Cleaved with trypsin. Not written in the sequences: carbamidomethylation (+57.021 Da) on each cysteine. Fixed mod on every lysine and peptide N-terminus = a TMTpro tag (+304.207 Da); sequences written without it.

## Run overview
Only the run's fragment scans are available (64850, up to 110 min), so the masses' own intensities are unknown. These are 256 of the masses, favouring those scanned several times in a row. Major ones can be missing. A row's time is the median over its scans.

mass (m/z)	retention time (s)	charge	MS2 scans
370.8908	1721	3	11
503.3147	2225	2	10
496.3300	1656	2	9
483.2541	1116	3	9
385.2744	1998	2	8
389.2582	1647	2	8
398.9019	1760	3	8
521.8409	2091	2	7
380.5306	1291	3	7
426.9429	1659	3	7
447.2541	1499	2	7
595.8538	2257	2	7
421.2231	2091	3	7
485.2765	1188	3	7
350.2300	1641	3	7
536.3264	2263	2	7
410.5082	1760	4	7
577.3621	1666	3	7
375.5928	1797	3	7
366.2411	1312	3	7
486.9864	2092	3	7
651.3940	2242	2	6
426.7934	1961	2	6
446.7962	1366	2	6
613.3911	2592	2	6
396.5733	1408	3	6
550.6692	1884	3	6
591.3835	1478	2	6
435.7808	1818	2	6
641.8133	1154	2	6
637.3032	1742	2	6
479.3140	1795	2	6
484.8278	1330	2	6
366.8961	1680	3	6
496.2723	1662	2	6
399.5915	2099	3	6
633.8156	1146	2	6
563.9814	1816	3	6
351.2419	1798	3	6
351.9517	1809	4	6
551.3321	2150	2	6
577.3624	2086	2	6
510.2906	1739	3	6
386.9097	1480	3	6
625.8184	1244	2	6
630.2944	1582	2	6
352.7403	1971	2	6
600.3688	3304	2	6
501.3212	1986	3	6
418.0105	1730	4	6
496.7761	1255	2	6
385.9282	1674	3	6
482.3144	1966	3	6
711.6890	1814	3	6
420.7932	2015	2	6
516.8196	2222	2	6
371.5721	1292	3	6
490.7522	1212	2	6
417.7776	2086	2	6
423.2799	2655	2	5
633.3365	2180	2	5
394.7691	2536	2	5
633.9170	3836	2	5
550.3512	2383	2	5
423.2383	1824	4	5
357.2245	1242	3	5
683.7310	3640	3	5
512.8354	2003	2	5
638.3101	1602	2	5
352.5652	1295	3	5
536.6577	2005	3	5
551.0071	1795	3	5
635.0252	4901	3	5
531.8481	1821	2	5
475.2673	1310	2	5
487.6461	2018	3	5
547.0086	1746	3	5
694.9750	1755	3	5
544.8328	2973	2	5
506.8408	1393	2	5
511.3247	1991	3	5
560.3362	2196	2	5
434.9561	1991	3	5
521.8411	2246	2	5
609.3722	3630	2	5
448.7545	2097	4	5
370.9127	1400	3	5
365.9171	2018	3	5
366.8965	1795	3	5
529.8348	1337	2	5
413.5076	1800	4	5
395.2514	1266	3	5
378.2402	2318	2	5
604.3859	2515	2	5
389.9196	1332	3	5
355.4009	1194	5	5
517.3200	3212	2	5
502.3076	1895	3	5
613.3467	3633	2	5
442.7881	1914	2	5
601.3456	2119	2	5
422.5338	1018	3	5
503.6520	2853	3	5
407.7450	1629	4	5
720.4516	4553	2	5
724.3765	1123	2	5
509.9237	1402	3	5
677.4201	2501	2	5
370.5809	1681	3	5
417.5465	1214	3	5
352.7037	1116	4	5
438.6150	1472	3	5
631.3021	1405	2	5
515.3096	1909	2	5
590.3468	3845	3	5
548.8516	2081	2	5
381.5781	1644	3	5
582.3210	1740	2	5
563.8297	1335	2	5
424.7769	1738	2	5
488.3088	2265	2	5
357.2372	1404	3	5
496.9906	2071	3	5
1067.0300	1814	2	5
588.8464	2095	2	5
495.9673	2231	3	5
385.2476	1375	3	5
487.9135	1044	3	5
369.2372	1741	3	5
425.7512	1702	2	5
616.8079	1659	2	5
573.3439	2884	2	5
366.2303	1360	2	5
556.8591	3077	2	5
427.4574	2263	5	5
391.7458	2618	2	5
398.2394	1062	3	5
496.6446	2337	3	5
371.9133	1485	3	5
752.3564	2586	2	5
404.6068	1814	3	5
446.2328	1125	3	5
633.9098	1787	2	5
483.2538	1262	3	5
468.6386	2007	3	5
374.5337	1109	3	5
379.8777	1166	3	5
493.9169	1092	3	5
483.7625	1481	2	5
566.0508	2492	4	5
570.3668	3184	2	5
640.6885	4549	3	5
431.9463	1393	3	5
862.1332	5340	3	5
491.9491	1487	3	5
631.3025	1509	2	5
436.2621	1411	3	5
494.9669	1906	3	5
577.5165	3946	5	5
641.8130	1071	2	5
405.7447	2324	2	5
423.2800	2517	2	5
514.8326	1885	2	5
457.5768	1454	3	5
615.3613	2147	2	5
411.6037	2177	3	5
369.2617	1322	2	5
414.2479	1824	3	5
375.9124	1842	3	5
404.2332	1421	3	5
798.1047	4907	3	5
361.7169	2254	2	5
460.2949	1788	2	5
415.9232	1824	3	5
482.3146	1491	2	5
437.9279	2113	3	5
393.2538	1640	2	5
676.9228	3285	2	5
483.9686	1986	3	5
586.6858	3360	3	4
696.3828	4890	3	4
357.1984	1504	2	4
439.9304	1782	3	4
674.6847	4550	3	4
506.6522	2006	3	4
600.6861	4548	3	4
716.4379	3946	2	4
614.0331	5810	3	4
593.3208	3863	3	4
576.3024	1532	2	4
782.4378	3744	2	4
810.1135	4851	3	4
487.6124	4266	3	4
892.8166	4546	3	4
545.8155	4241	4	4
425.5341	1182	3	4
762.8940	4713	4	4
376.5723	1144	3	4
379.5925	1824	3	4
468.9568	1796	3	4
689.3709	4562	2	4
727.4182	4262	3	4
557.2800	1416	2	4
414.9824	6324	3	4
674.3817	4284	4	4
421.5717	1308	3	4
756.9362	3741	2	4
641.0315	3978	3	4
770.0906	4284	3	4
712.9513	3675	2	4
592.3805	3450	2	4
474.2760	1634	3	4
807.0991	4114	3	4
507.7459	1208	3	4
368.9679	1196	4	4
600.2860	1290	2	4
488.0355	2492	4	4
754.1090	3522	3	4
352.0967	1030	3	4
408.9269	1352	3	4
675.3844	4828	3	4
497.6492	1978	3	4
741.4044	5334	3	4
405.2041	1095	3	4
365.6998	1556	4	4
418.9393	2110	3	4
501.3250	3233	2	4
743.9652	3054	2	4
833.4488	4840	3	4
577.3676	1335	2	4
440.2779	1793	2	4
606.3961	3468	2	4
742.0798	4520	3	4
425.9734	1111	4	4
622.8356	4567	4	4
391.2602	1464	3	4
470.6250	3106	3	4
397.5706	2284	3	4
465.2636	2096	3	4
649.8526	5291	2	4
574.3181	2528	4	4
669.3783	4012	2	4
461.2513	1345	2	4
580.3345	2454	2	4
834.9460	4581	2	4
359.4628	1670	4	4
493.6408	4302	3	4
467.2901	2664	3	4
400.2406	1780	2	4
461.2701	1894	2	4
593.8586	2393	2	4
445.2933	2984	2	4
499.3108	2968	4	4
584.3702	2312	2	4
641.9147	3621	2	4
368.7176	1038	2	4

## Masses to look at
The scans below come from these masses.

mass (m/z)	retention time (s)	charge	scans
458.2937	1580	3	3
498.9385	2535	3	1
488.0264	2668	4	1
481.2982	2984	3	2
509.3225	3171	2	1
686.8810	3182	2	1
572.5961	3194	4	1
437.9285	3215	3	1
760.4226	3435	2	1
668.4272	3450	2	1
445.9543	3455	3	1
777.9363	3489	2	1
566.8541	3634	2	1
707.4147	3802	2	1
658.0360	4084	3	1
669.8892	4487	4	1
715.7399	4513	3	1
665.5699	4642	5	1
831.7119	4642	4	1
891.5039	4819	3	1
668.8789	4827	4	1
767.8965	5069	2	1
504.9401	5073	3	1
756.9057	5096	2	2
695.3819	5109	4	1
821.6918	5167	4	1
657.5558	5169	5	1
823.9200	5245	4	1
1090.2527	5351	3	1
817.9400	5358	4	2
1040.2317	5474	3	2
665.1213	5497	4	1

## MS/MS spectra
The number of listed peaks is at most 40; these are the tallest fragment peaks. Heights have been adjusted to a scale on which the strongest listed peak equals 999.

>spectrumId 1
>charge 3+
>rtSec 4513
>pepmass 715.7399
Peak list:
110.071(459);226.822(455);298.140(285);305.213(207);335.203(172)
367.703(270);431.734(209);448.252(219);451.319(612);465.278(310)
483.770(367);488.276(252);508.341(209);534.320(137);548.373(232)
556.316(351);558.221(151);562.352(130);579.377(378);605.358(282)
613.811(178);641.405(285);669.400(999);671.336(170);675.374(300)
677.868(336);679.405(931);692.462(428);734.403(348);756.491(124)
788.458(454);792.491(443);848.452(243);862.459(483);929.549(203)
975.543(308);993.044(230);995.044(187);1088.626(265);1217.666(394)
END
Top hit: GHGIPEAMENILQK
Confidence: 99%
Interpreted peaks:
110.071: immonium H
298.140: int(PEA)
305.213: cleaved tag
335.203: b4^2
448.252: b6^2
451.319: y1
483.770: b7^2
556.316: b3
558.221: int(PEAME)
562.352: y2-NH3
579.377: y2
613.811: b9^2
641.405: a4
669.400: b4
692.462: y3

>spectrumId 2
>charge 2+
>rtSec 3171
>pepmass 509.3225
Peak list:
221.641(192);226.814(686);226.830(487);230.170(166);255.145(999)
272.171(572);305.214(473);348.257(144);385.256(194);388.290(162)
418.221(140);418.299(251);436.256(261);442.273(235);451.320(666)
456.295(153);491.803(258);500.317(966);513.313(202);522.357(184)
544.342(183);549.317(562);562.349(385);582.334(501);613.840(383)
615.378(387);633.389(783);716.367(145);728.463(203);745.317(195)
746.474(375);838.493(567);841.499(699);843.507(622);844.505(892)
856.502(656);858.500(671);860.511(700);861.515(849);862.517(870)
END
Top hit: LSGALPR
Confidence: 95%
Interpreted peaks:
255.145: y2-NH3
272.171: y2
305.214: cleaved tag
385.256: y3
418.299: b1
456.295: y4
500.317: parent-H2O^2
513.313: y5
544.342: b3-H2O
562.349: b3
582.334: y6-H2O
615.378: b4-H2O
633.389: b4
728.463: b5-H2O
746.474: b5

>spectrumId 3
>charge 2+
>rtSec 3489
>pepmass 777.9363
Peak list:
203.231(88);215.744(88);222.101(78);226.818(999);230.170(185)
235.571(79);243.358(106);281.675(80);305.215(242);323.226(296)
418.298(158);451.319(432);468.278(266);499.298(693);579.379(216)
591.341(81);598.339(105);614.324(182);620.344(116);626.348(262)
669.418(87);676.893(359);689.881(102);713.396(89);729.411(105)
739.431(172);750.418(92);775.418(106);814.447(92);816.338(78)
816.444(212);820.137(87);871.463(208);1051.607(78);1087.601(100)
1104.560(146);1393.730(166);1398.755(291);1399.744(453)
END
Top hit: YSALSYDK
Confidence: 99%
Interpreted peaks:
305.215: cleaved tag
451.319: y1
468.278: b1
626.348: b3
729.411: y3
739.431: b4
816.444: y4
1087.601: y7
1104.560: b7

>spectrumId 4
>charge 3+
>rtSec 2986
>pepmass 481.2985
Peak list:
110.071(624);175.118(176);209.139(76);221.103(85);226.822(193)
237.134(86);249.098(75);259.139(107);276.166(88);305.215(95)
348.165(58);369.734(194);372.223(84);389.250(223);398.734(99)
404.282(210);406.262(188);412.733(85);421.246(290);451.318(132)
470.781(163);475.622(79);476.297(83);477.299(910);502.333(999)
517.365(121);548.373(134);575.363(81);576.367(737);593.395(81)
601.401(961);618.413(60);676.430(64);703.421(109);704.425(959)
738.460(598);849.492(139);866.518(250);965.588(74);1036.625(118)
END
Top hit: TAVQHVILTR
Confidence: 99%
Interpreted peaks:
110.071: immonium H
175.118: y1
209.139: int(HV-CO)
237.134: int(HV)
259.139: y2-NH3
276.166: y2
305.215: cleaved tag
369.734: y6^2
372.223: y3-NH3
389.250: y3
406.262: b1
412.733: b5-NH3^2
421.246: b5^2
470.781: b6^2
475.622: parent-NH3^3
477.299: b2
502.333: y4
548.373: a3
576.367: b3
601.401: y5
676.430: a4
704.425: b4
738.460: y6
849.492: y7-NH3
866.518: y7
965.588: y8
1036.625: y9

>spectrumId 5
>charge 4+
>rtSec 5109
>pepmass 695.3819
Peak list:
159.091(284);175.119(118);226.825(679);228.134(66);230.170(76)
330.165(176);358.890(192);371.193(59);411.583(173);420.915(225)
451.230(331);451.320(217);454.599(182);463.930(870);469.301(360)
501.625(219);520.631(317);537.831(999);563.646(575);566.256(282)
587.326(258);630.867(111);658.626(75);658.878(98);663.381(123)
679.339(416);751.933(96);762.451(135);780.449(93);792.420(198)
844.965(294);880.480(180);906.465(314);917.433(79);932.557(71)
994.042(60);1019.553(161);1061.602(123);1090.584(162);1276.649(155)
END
Top hit: AKEHWELGEALNIIDFER
Confidence: 99%
Interpreted peaks:
159.091: immonium W
175.119: y1
228.134: int(LN)
358.890: b4^3
371.193: int(LGEA)
420.915: b5^3
451.230: y3
463.930: b6^3
469.301: b3^2
501.625: b7^3
520.631: b8^3
537.831: b4^2
563.646: b9^3
566.256: y4
587.326: b10^3
630.867: b5^2
679.339: y5
751.933: b7^2
780.449: b8^2
792.420: y6
844.965: b9^2
880.480: b10^2
906.465: y7
994.042: b12^2
1019.553: y8
1090.584: y9
1276.649: y11

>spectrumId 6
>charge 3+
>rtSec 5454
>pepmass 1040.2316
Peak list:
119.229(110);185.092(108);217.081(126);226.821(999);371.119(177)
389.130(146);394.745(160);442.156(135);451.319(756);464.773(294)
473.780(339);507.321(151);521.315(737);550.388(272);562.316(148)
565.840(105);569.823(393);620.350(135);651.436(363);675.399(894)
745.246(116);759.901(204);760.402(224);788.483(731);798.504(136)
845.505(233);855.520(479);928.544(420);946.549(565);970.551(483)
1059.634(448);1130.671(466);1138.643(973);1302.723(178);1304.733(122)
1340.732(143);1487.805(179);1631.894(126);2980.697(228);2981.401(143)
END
Top hit: AEGILGTIAGDDTIFTTPAN(deam)GFTVK
Confidence: 99%
Interpreted peaks:
217.081: int(DT)
389.130: int(GDDT)
451.319: y1
550.388: y2
562.316: b3
569.823: y8^2
620.350: y9^2
651.436: y3
675.399: b4
788.483: b5
798.504: y4
845.505: b6
855.520: y5
928.544: b7-H2O
946.549: b7
970.551: y6
1059.634: b8
1130.671: b9
1138.643: y8
1302.723: b11
1340.732: y10
1487.805: y11
1631.894: b14

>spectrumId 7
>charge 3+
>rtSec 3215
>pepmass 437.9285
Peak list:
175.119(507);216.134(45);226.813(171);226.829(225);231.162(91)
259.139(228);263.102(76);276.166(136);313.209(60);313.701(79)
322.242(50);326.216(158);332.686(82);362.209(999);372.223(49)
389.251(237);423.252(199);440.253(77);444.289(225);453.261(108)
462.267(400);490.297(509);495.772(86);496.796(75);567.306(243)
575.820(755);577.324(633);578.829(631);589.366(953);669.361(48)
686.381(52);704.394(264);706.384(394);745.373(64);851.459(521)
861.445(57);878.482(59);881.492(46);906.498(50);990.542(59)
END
Top hit: RFDVTLTR
Confidence: 99%
Interpreted peaks:
175.119: y1
231.162: b1^2
259.139: y2-NH3
263.102: int(FD)
276.166: y2
362.209: b3^2
372.223: y3-NH3
389.251: y3
453.261: b5-H2O^2
462.267: b5^2
490.297: y4
589.366: y5
686.381: y6-H2O
704.394: y6
706.384: b3-NH3
851.459: y7
906.498: b5-NH3

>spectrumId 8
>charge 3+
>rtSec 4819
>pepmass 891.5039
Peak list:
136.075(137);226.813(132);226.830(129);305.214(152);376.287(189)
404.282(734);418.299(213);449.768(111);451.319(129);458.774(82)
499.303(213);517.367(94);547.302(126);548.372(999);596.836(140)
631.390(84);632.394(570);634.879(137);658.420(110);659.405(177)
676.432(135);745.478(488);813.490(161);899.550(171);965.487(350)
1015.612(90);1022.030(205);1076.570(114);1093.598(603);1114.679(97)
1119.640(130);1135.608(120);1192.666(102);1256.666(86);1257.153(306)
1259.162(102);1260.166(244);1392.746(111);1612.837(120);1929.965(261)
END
Top hit: VPQSISVVTAEEMALHQPK
Confidence: 90%
Interpreted peaks:
305.214: cleaved tag
376.287: a1
404.282: b1
451.319: y1
548.372: y2
658.420: y3-H2O
659.405: y3-NH3
676.432: y3
813.490: y4
1015.612: b7
1114.679: b8
Probably mixed in: LVDLPGYGYAEVPEEMKR, 3+, precursor 892.15. Ions: b2 517.367, b3 632.394, b4 745.478, b6 899.550, y6 1093.598, b8 1119.640, y7 1192.666, y9 1392.746, y11 1612.837, y14 1929.965

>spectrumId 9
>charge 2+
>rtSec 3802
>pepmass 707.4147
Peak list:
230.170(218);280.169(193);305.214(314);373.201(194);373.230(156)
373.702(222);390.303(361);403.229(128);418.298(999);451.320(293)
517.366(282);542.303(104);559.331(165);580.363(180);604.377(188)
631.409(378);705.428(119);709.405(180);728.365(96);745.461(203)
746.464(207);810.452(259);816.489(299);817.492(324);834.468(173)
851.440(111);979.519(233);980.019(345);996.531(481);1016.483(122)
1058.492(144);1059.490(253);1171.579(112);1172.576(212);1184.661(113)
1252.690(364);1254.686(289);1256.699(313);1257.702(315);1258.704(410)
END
Top hit: none found

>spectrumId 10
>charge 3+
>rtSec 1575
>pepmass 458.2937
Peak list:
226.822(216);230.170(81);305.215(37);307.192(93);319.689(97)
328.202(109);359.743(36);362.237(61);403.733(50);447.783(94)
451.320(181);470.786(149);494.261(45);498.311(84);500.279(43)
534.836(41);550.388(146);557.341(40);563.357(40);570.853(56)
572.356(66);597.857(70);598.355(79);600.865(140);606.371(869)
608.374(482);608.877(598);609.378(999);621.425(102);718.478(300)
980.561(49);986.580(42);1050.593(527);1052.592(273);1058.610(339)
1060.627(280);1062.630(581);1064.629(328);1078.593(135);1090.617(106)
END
Top hit: GHRPAVK
Confidence: 90%
Interpreted peaks:
305.215: cleaved tag
319.689: b3-NH3^2
328.202: b3^2
359.743: y4^2
362.237: b1
403.733: b5-NH3^2
451.320: y1
550.388: y2
621.425: y3
718.478: y4

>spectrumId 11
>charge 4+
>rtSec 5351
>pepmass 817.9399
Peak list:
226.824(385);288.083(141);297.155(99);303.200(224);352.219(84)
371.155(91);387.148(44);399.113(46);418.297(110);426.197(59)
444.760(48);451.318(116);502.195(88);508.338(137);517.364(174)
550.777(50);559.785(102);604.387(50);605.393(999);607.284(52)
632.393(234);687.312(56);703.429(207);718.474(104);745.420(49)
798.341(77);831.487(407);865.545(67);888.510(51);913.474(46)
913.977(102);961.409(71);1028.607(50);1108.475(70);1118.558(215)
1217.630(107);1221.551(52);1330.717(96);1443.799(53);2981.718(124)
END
Top hit: IVDAQGN(deam)DVLIPGTDMPAQYFLPGK
Confidence: 95%
Interpreted peaks:
288.083: int(GN(deam)D)
297.155: int(PAQ)
303.200: y3^2
371.155: int(PGTD)
387.148: int(GN(deam)DV)
418.297: b1
451.318: y1
502.195: int(PGTDM)
508.338: y2
517.364: b2
605.393: y3
607.284: int(PAQYF)
632.393: b3
703.429: b4
718.474: y4
831.487: b5
865.545: y5
888.510: b6
913.474: y14^2
1028.607: y6
1118.558: b8
1217.630: b9
1330.717: b10
1443.799: b11

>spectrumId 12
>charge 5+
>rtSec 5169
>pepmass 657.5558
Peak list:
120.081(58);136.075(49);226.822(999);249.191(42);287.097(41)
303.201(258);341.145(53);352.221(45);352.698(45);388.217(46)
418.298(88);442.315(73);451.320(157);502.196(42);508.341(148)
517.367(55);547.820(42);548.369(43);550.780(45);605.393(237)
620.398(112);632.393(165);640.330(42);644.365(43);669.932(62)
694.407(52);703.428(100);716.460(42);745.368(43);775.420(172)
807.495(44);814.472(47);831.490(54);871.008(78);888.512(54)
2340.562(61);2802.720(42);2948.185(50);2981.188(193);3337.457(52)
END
Against scan 11, the neutral mass is about 15.01 Da heavier. The peaks in common include that scan's b3, b4, b5, b6, y1, y2, y3 and y3^2.
Top hit: IVDAQGNDVLIPGTDM(ox)PAQYFLPGK
Confidence: 90%
Interpreted peaks:
120.081: immonium F
136.075: immonium Y
287.097: int(GND)
303.201: y3^2
418.298: b1
451.320: y1
508.341: y2
517.367: b2
605.393: y3
632.393: b3
703.428: b4
831.490: b5
888.512: b6

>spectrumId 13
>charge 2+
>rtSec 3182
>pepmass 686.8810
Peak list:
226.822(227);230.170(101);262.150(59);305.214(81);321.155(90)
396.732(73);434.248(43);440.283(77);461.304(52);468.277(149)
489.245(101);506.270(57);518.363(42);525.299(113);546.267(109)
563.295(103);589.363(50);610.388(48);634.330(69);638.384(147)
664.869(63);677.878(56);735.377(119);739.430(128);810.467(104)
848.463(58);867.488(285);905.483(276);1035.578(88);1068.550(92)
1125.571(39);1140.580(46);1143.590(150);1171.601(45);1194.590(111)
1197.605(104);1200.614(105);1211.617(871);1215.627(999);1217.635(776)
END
Top hit: YGITAGPAYR
Confidence: 85%
Could also be: YGLTAGPAYR (15%)
Interpreted peaks (first sequence):
305.214: cleaved tag
321.155: y2-NH3
440.283: a1
468.277: b1
489.245: y4-NH3
506.270: y4
525.299: b2
546.267: y5-NH3
563.295: y5
610.388: a3
634.330: y6
638.384: b3
677.878: parent-H2O^2
735.377: y7
739.430: b4
810.467: b5
848.463: y8
867.488: b6
905.483: y9
1035.578: b8

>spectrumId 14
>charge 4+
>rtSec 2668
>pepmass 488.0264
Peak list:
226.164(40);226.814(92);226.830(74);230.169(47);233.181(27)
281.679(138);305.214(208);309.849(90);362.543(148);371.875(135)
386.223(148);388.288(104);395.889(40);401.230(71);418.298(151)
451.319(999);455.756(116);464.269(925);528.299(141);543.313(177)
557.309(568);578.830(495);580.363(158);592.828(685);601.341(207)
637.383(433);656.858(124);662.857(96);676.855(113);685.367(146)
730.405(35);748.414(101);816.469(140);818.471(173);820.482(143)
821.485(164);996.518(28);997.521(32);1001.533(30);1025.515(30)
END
Top hit: LTHRDWAQGEK
Confidence: 99%
Interpreted peaks:
226.164: y1^2
281.679: y2-H2O^2
305.214: cleaved tag
309.849: b5^3
371.875: b6^3
418.298: b1
451.319: y1
455.756: b5-NH3^2
464.269: b5^2
557.309: b6^2
580.363: y2
592.828: b7^2
637.383: y3
656.858: b8^2
676.855: b9-NH3^2
685.367: b9^2
748.414: y4-NH3
818.471: y5-H2O

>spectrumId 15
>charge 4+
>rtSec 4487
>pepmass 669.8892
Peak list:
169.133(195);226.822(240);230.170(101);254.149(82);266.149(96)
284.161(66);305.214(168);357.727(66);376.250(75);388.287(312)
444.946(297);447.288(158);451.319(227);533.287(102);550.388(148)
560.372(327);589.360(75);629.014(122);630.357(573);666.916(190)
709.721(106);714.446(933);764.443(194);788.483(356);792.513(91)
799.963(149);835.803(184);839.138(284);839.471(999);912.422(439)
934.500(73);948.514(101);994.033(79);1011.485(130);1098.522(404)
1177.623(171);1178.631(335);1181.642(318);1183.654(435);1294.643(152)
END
Top hit: AALIDCLAPDRRVEIEVK
Confidence: 99%
Interpreted peaks:
305.214: cleaved tag
376.250: b1
444.946: y8^3
447.288: b2
451.319: y1
550.388: y2
560.372: b3
629.014: b14^3
630.357: y13^3
666.916: y8^2
709.721: b16^3
764.443: y10-NH3^2
788.483: b5
792.513: y4
799.963: y11-NH3^2
934.500: b14-NH3^2
948.514: b6
994.033: y14-NH3^2

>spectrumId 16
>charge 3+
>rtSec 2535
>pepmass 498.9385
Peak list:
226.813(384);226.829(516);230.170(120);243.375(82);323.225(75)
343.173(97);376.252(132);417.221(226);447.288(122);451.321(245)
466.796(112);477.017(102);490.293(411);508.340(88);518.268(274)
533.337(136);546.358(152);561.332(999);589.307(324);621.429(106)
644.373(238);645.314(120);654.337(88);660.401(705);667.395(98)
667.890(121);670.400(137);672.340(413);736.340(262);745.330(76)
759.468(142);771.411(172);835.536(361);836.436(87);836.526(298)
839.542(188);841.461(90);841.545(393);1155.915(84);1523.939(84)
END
Top hit: ANAVVM(ox)ATGGAGR
Confidence: 99%
Interpreted peaks:
343.173: y4-NH3
376.252: b1
417.221: y5
490.293: b2
518.268: y6
533.337: a3
561.332: b3
589.307: y7
660.401: b4
672.340: y8-CH4SO
736.340: y8
759.468: b5
771.411: y9-CH4SO

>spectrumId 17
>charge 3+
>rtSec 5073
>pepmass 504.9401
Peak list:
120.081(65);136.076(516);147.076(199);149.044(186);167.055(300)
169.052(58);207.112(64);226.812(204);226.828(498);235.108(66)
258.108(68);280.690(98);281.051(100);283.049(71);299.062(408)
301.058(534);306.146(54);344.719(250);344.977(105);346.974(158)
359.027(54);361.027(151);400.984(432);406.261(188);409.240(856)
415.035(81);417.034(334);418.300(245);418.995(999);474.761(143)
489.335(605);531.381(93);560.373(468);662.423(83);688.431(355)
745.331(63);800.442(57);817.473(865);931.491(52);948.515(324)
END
Top hit: LAAQEMLAAYAG
Confidence: 99%
Interpreted peaks:
136.076: immonium Y
147.076: y2
306.146: int(AAY)
418.300: b1
489.335: b2
560.373: b3
688.431: b4
800.442: b5-NH3
817.473: b5
931.491: b6-NH3
948.515: b6

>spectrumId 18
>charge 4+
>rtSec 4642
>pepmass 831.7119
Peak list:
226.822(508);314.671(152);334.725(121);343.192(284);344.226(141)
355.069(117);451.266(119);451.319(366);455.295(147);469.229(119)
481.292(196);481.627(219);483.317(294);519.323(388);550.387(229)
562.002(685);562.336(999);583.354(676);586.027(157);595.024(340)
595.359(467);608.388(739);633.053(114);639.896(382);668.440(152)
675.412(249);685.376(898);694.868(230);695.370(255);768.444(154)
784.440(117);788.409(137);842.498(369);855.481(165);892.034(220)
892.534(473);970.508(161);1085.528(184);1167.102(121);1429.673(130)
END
Top hit: LKDLHPELEVIGTNADDAVPHYLR
Confidence: 90%
Interpreted peaks:
343.192: y5^2
451.266: y3
469.229: int(PELE)
481.292: b7^3
481.627: b7^3 13C
483.317: b3^2
562.002: b9^3
562.336: b9^3 13C
595.024: b10^3
595.359: b10^3 13C
608.388: b5^2
685.376: y5
784.440: y6
842.498: b9^2
855.481: y7
892.034: b10^2
970.508: y8
1085.528: y9

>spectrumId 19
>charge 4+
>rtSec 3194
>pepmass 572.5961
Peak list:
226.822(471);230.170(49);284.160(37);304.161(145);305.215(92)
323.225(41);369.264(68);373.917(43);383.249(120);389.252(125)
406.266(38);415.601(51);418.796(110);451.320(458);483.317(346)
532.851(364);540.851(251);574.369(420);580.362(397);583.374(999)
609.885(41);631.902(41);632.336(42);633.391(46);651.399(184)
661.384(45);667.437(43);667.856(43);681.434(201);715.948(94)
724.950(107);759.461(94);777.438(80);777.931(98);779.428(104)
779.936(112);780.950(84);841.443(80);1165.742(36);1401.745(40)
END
Top hit: KVEVTPVSSTAEK
Confidence: 99%
Interpreted peaks:
284.160: int(PVS)
305.215: cleaved tag
369.264: b1^2
418.796: b2^2
451.320: y1
483.317: b3^2
532.851: b4^2
574.369: b5-H2O^2
580.362: y2
583.374: b5^2
631.902: b6^2
633.391: y3-H2O
651.399: y3
681.434: b7^2
715.948: b8-H2O^2
724.950: b8^2
759.461: b9-H2O^2
1165.742: b5

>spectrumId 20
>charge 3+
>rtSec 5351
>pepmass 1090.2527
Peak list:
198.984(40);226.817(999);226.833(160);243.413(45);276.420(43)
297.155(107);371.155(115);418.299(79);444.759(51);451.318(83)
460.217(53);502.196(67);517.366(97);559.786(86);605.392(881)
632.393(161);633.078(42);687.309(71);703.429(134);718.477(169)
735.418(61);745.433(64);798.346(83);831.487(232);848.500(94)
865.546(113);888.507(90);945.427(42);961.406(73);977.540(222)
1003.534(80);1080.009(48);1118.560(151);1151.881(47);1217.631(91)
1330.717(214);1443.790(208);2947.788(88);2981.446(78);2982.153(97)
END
The same neutral mass as scan 11, at another charge and at about the same time. Recurring here: scan 11's b8, b9, b10, b11, y1, y3, y4 and y5.
Top hit: IVDAQGN(deam)DVLIPGTDMPAQYFLPGK
Confidence: 99%
Interpreted peaks:
297.155: int(PAQ)
371.155: int(PGTD)
418.299: b1
451.318: y1
460.217: int(PAQY)
502.196: int(PGTDM)
517.366: b2
605.392: y3
632.393: b3
703.429: b4
718.477: y4
831.487: b5
865.546: y5
888.507: b6
1003.534: b7
1118.560: b8
1217.631: b9
1330.717: b10
1443.790: b11

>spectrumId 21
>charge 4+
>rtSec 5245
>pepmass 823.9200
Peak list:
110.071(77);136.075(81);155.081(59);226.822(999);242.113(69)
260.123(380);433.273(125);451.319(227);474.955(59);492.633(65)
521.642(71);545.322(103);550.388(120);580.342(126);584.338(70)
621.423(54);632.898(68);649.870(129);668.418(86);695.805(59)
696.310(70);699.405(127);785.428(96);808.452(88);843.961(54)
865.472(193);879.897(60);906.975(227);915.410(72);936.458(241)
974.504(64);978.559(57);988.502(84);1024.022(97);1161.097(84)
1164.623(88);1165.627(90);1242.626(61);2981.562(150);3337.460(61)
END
Top hit: QFLDGIADGPVPFRYPAGDYHADLLPGS
Confidence: 90%
Interpreted peaks:
110.071: immonium H
136.075: immonium Y
242.113: y3-H2O
260.123: y3
433.273: b1
580.342: b2
808.452: b4
865.472: b5
936.458: b23^3
978.559: b6
1161.097: b19^2
1164.623: b8
1165.627: b8 13C
1242.626: b20^2

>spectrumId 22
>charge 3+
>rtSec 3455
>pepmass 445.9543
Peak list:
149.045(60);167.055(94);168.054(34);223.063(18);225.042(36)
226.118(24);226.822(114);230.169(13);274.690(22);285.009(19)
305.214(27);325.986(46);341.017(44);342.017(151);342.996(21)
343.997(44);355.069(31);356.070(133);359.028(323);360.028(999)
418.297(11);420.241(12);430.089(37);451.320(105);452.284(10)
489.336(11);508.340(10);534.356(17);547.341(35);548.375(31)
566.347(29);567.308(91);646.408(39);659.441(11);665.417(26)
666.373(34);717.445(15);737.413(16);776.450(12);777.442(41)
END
Top hit: IEVAAPK
Confidence: 90%
Interpreted peaks:
274.690: y2^2
305.214: cleaved tag
418.297: b1
451.320: y1
547.341: b2
548.375: y2
646.408: b3
717.445: b4

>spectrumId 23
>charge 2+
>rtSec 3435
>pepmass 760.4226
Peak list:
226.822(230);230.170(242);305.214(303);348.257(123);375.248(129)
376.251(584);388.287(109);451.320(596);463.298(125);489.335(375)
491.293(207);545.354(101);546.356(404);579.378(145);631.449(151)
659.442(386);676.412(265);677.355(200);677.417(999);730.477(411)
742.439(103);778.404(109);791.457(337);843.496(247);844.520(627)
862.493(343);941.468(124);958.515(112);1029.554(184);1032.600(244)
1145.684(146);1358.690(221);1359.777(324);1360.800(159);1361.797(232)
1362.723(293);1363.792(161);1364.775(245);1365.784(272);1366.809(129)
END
Top hit: WADTYQK
Confidence: 99%
Interpreted peaks:
305.214: cleaved tag
451.320: y1
463.298: a1
491.293: b1
579.378: y2
677.355: b3
742.439: y3
778.404: b4
843.496: y4
941.468: b5
958.515: y5
1029.554: y6
Probably mixed in: AIGIANPEK, 2+, precursor 760.97. Ions: b2 489.335, b3 546.356, b4 659.442, y3 677.417, b5 730.477, y4 791.457, b6 844.520, y5 862.493, y7 1032.600, y8 1145.684

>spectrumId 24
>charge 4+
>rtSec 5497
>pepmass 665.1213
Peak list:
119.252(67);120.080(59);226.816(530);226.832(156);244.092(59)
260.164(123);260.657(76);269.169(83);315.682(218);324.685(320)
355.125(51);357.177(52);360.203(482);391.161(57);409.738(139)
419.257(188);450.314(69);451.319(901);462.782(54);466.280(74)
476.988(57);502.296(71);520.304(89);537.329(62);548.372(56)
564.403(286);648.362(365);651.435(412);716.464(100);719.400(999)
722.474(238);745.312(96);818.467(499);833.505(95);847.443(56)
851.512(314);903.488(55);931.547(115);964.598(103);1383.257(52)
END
Top hit: NTQAVLDGSLDQFIEASLK
Confidence: 99%
Interpreted peaks:
120.080: immonium F
244.092: int(DQ)
357.177: int(LDQ)
391.161: int(DQF)
419.257: b1
451.319: y1
502.296: b2-H2O
520.304: b2
564.403: y2
648.362: b3
651.435: y3
719.400: b4
722.474: y4
818.467: b5
833.505: y5-H2O
851.512: y5
931.547: b6
964.598: y6

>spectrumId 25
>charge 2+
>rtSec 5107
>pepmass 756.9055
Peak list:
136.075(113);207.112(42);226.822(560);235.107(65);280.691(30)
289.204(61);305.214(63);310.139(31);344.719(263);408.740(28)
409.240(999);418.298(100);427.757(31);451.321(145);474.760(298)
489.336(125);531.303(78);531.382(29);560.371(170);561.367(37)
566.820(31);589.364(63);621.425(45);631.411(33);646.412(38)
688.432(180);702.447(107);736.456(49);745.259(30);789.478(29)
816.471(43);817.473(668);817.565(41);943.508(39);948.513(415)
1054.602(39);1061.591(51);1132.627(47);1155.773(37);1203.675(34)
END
The same neutral mass as scan 17, at another charge. Recurring here: that scan's b1, b2, b3, b4, b5 and b6.
Top hit: LAAQEMLAAYAG
Confidence: 99%
Interpreted peaks:
136.075: immonium Y
305.214: cleaved tag
310.139: y3
418.298: b1
489.336: b2
560.371: b3
688.432: b4
789.478: a5
817.473: b5
948.513: b6
1061.591: b7
1132.627: b8
1203.675: b9

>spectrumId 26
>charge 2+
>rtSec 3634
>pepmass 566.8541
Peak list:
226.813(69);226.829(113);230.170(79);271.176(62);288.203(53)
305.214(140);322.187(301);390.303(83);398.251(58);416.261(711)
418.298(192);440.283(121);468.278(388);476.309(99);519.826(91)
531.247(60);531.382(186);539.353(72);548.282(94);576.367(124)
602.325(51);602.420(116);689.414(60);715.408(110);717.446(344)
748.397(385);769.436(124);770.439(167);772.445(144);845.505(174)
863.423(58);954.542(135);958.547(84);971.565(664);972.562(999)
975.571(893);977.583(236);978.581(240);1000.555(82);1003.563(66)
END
Top hit: LIADQLR
Confidence: 55%
Could also be: another sequence or form (45%)
Interpreted peaks:
271.176: y2-NH3
288.203: y2
305.214: cleaved tag
390.303: a1
398.251: y3-H2O
416.261: y3
418.298: b1
531.382: b2
602.325: y5
602.420: b3
715.408: y6
717.446: b4
845.505: b5

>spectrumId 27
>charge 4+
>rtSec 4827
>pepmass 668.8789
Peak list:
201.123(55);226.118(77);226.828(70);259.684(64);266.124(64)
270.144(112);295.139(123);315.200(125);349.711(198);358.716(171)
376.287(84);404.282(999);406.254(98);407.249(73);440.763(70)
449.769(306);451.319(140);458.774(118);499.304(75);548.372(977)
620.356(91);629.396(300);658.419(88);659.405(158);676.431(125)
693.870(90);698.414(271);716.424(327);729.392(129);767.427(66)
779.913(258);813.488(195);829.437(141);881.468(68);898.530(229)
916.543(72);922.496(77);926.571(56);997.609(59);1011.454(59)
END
The same neutral mass as scan 8, in a different charge state and at about the same time. Shared peaks include that scan's b1, y1, y2, y3 and y4.
Top hit: VPQSISVVTAEEMALHQPK
Confidence: 99%
Interpreted peaks:
201.123: int(SI)
226.118: int(PQ)
266.124: int(HQ)
376.287: a1
404.282: b1
407.249: y4^2
451.319: y1
499.304: y6^2
548.372: y2
629.396: b3
658.419: y3-H2O
659.405: y3-NH3
676.431: y3
693.870: y9^2
698.414: b4-H2O
716.424: b4
729.392: y10^2
779.913: y11^2
813.488: y4
898.530: b6-H2O
916.543: b6
922.496: y14^2
926.571: y5
997.609: y6

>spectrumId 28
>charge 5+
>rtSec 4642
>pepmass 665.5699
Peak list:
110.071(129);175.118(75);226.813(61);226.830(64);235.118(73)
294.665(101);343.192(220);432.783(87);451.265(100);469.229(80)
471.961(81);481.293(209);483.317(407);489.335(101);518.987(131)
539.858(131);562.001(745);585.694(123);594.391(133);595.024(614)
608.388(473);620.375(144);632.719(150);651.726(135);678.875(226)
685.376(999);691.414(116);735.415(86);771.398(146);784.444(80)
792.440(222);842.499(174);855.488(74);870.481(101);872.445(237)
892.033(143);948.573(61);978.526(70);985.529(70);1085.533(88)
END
The same neutral mass as scan 18, in a different charge state and at about the same time. Recurring here: that scan's b10^2, b10^3, y3, y5, y5^2, y6, y7 and y9.
Top hit: LKDLHPELEVIGTNADDAVPHYLR
Confidence: 99%
Interpreted peaks:
110.071: immonium H
175.118: y1
235.118: int(HP)
294.665: y4^2
343.192: y5^2
451.265: y3
469.229: int(PELE)
481.293: b7^3
483.317: b3^2
518.987: b8^3
539.858: b4^2
562.001: b9^3
595.024: b10^3
608.388: b5^2
632.719: b11^3
651.726: b12^3
685.376: y5
784.444: y6
842.499: b9^2
855.488: y7
892.033: b10^2
948.573: b11^2
1085.533: y9

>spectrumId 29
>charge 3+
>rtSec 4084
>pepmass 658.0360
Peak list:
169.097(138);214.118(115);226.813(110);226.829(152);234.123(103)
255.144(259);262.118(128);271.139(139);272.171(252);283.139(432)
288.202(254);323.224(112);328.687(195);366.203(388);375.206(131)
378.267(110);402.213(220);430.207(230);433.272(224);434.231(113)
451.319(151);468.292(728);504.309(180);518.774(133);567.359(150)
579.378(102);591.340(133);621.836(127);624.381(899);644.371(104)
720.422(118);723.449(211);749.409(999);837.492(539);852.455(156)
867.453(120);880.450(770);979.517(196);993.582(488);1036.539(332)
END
Top hit: QASTGMVGVNVGVPVPR
Confidence: 99%
Interpreted peaks:
214.118: int(VN)
255.144: y2-NH3
271.139: int(GVN)
272.171: y2
433.272: b1
468.292: y4
504.309: b2
567.359: y5
591.340: b3
624.381: y6
723.449: y7
749.409: b5
837.492: y8
852.455: a6
880.450: b6
979.517: b7
993.582: y10
1036.539: b8

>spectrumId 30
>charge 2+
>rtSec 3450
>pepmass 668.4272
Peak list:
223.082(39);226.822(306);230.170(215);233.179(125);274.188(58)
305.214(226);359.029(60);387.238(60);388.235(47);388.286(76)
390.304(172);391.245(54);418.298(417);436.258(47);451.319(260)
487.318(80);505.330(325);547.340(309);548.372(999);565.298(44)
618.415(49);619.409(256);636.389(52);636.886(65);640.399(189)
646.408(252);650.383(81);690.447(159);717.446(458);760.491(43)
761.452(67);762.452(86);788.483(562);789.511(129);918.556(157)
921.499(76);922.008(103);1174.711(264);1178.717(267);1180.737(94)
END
Same neutral mass as scan 22, at another charge and at about the same time. Recurring here: scan 22's b1, b2, b3, b4, y1 and y2.
Top hit: IEVAAPK
Confidence: 99%
Interpreted peaks:
305.214: cleaved tag
390.304: a1
418.298: b1
451.319: y1
547.340: b2
548.372: y2
618.415: a3
619.409: y3
646.408: b3
690.447: y4
717.446: b4
760.491: a5
788.483: b5
789.511: y5
918.556: y6

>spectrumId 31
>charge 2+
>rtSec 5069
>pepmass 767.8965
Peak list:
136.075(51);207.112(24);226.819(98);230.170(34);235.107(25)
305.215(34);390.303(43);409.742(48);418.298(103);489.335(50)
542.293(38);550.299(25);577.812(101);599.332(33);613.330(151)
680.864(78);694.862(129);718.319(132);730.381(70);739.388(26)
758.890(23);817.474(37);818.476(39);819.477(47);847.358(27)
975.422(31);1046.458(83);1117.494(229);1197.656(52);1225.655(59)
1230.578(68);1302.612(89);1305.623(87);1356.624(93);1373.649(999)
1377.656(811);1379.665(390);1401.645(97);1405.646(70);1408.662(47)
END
Top hit: no peptide assigned

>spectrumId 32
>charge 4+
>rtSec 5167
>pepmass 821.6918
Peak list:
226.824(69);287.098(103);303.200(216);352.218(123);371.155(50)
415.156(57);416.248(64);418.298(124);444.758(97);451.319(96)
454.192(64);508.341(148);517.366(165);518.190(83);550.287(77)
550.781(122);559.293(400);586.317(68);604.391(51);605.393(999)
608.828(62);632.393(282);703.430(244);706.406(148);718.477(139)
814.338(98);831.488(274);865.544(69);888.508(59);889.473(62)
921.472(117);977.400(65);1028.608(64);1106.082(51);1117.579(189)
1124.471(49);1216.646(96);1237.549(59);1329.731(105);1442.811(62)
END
The same neutral mass as scan 12, at another charge and at about the same time. Shared peaks include scan 12's b3, b4, b5, b6, y1, y2, y3 and y3^2.
Top hit: IVDAQGNDVLIPGTDM(ox)PAQYFLPGK
Confidence: 99%
Interpreted peaks:
287.098: int(GND)
303.200: y3^2
371.155: int(PGTD)
415.156: int(QGND)
418.298: b1
451.319: y1
508.341: y2
517.366: b2
518.190: int(PGTDM(ox))
605.393: y3
632.393: b3
703.430: b4
718.477: y4
831.488: b5
865.544: y5
888.508: b6
889.473: y14-CH4SO^2
921.472: y14^2
1028.608: y6
1117.579: b8
1216.646: b9
1329.731: b10
1442.811: b11

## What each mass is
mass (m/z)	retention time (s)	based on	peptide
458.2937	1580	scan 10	GHRPAVK
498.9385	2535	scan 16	ANAVVM(ox)ATGGAGR
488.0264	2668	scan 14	LTHRDWAQGEK
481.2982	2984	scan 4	TAVQHVILTR
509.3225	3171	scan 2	LSGALPR
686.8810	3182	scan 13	YGITAGPAYR
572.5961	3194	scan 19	KVEVTPVSSTAEK
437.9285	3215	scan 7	RFDVTLTR
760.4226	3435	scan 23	WADTYQK
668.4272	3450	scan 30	IEVAAPK
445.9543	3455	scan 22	IEVAAPK
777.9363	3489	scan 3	YSALSYDK
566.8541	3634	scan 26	LIADQLR (uncertain)
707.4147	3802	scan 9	unlabelled
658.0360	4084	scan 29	QASTGMVGVNVGVPVPR
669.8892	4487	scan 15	AALIDCLAPDRRVEIEVK
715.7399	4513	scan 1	GHGIPEAMENILQK
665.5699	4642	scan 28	LKDLHPELEVIGTNADDAVPHYLR
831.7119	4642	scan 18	LKDLHPELEVIGTNADDAVPHYLR
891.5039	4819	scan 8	VPQSISVVTAEEMALHQPK
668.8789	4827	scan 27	VPQSISVVTAEEMALHQPK
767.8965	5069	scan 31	unlabelled
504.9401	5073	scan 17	LAAQEMLAAYAG
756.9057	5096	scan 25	LAAQEMLAAYAG
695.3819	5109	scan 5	AKEHWELGEALNIIDFER
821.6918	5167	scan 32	IVDAQGNDVLIPGTDM(ox)PAQYFLPGK
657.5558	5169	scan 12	IVDAQGNDVLIPGTDM(ox)PAQYFLPGK
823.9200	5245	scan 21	QFLDGIADGPVPFRYPAGDYHADLLPGS
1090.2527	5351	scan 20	IVDAQGN(deam)DVLIPGTDMPAQYFLPGK
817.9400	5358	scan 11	IVDAQGN(deam)DVLIPGTDMPAQYFLPGK
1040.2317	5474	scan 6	AEGILGTIAGDDTIFTTPAN(deam)GFTVK
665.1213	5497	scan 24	NTQAVLDGSLDQFIEASLK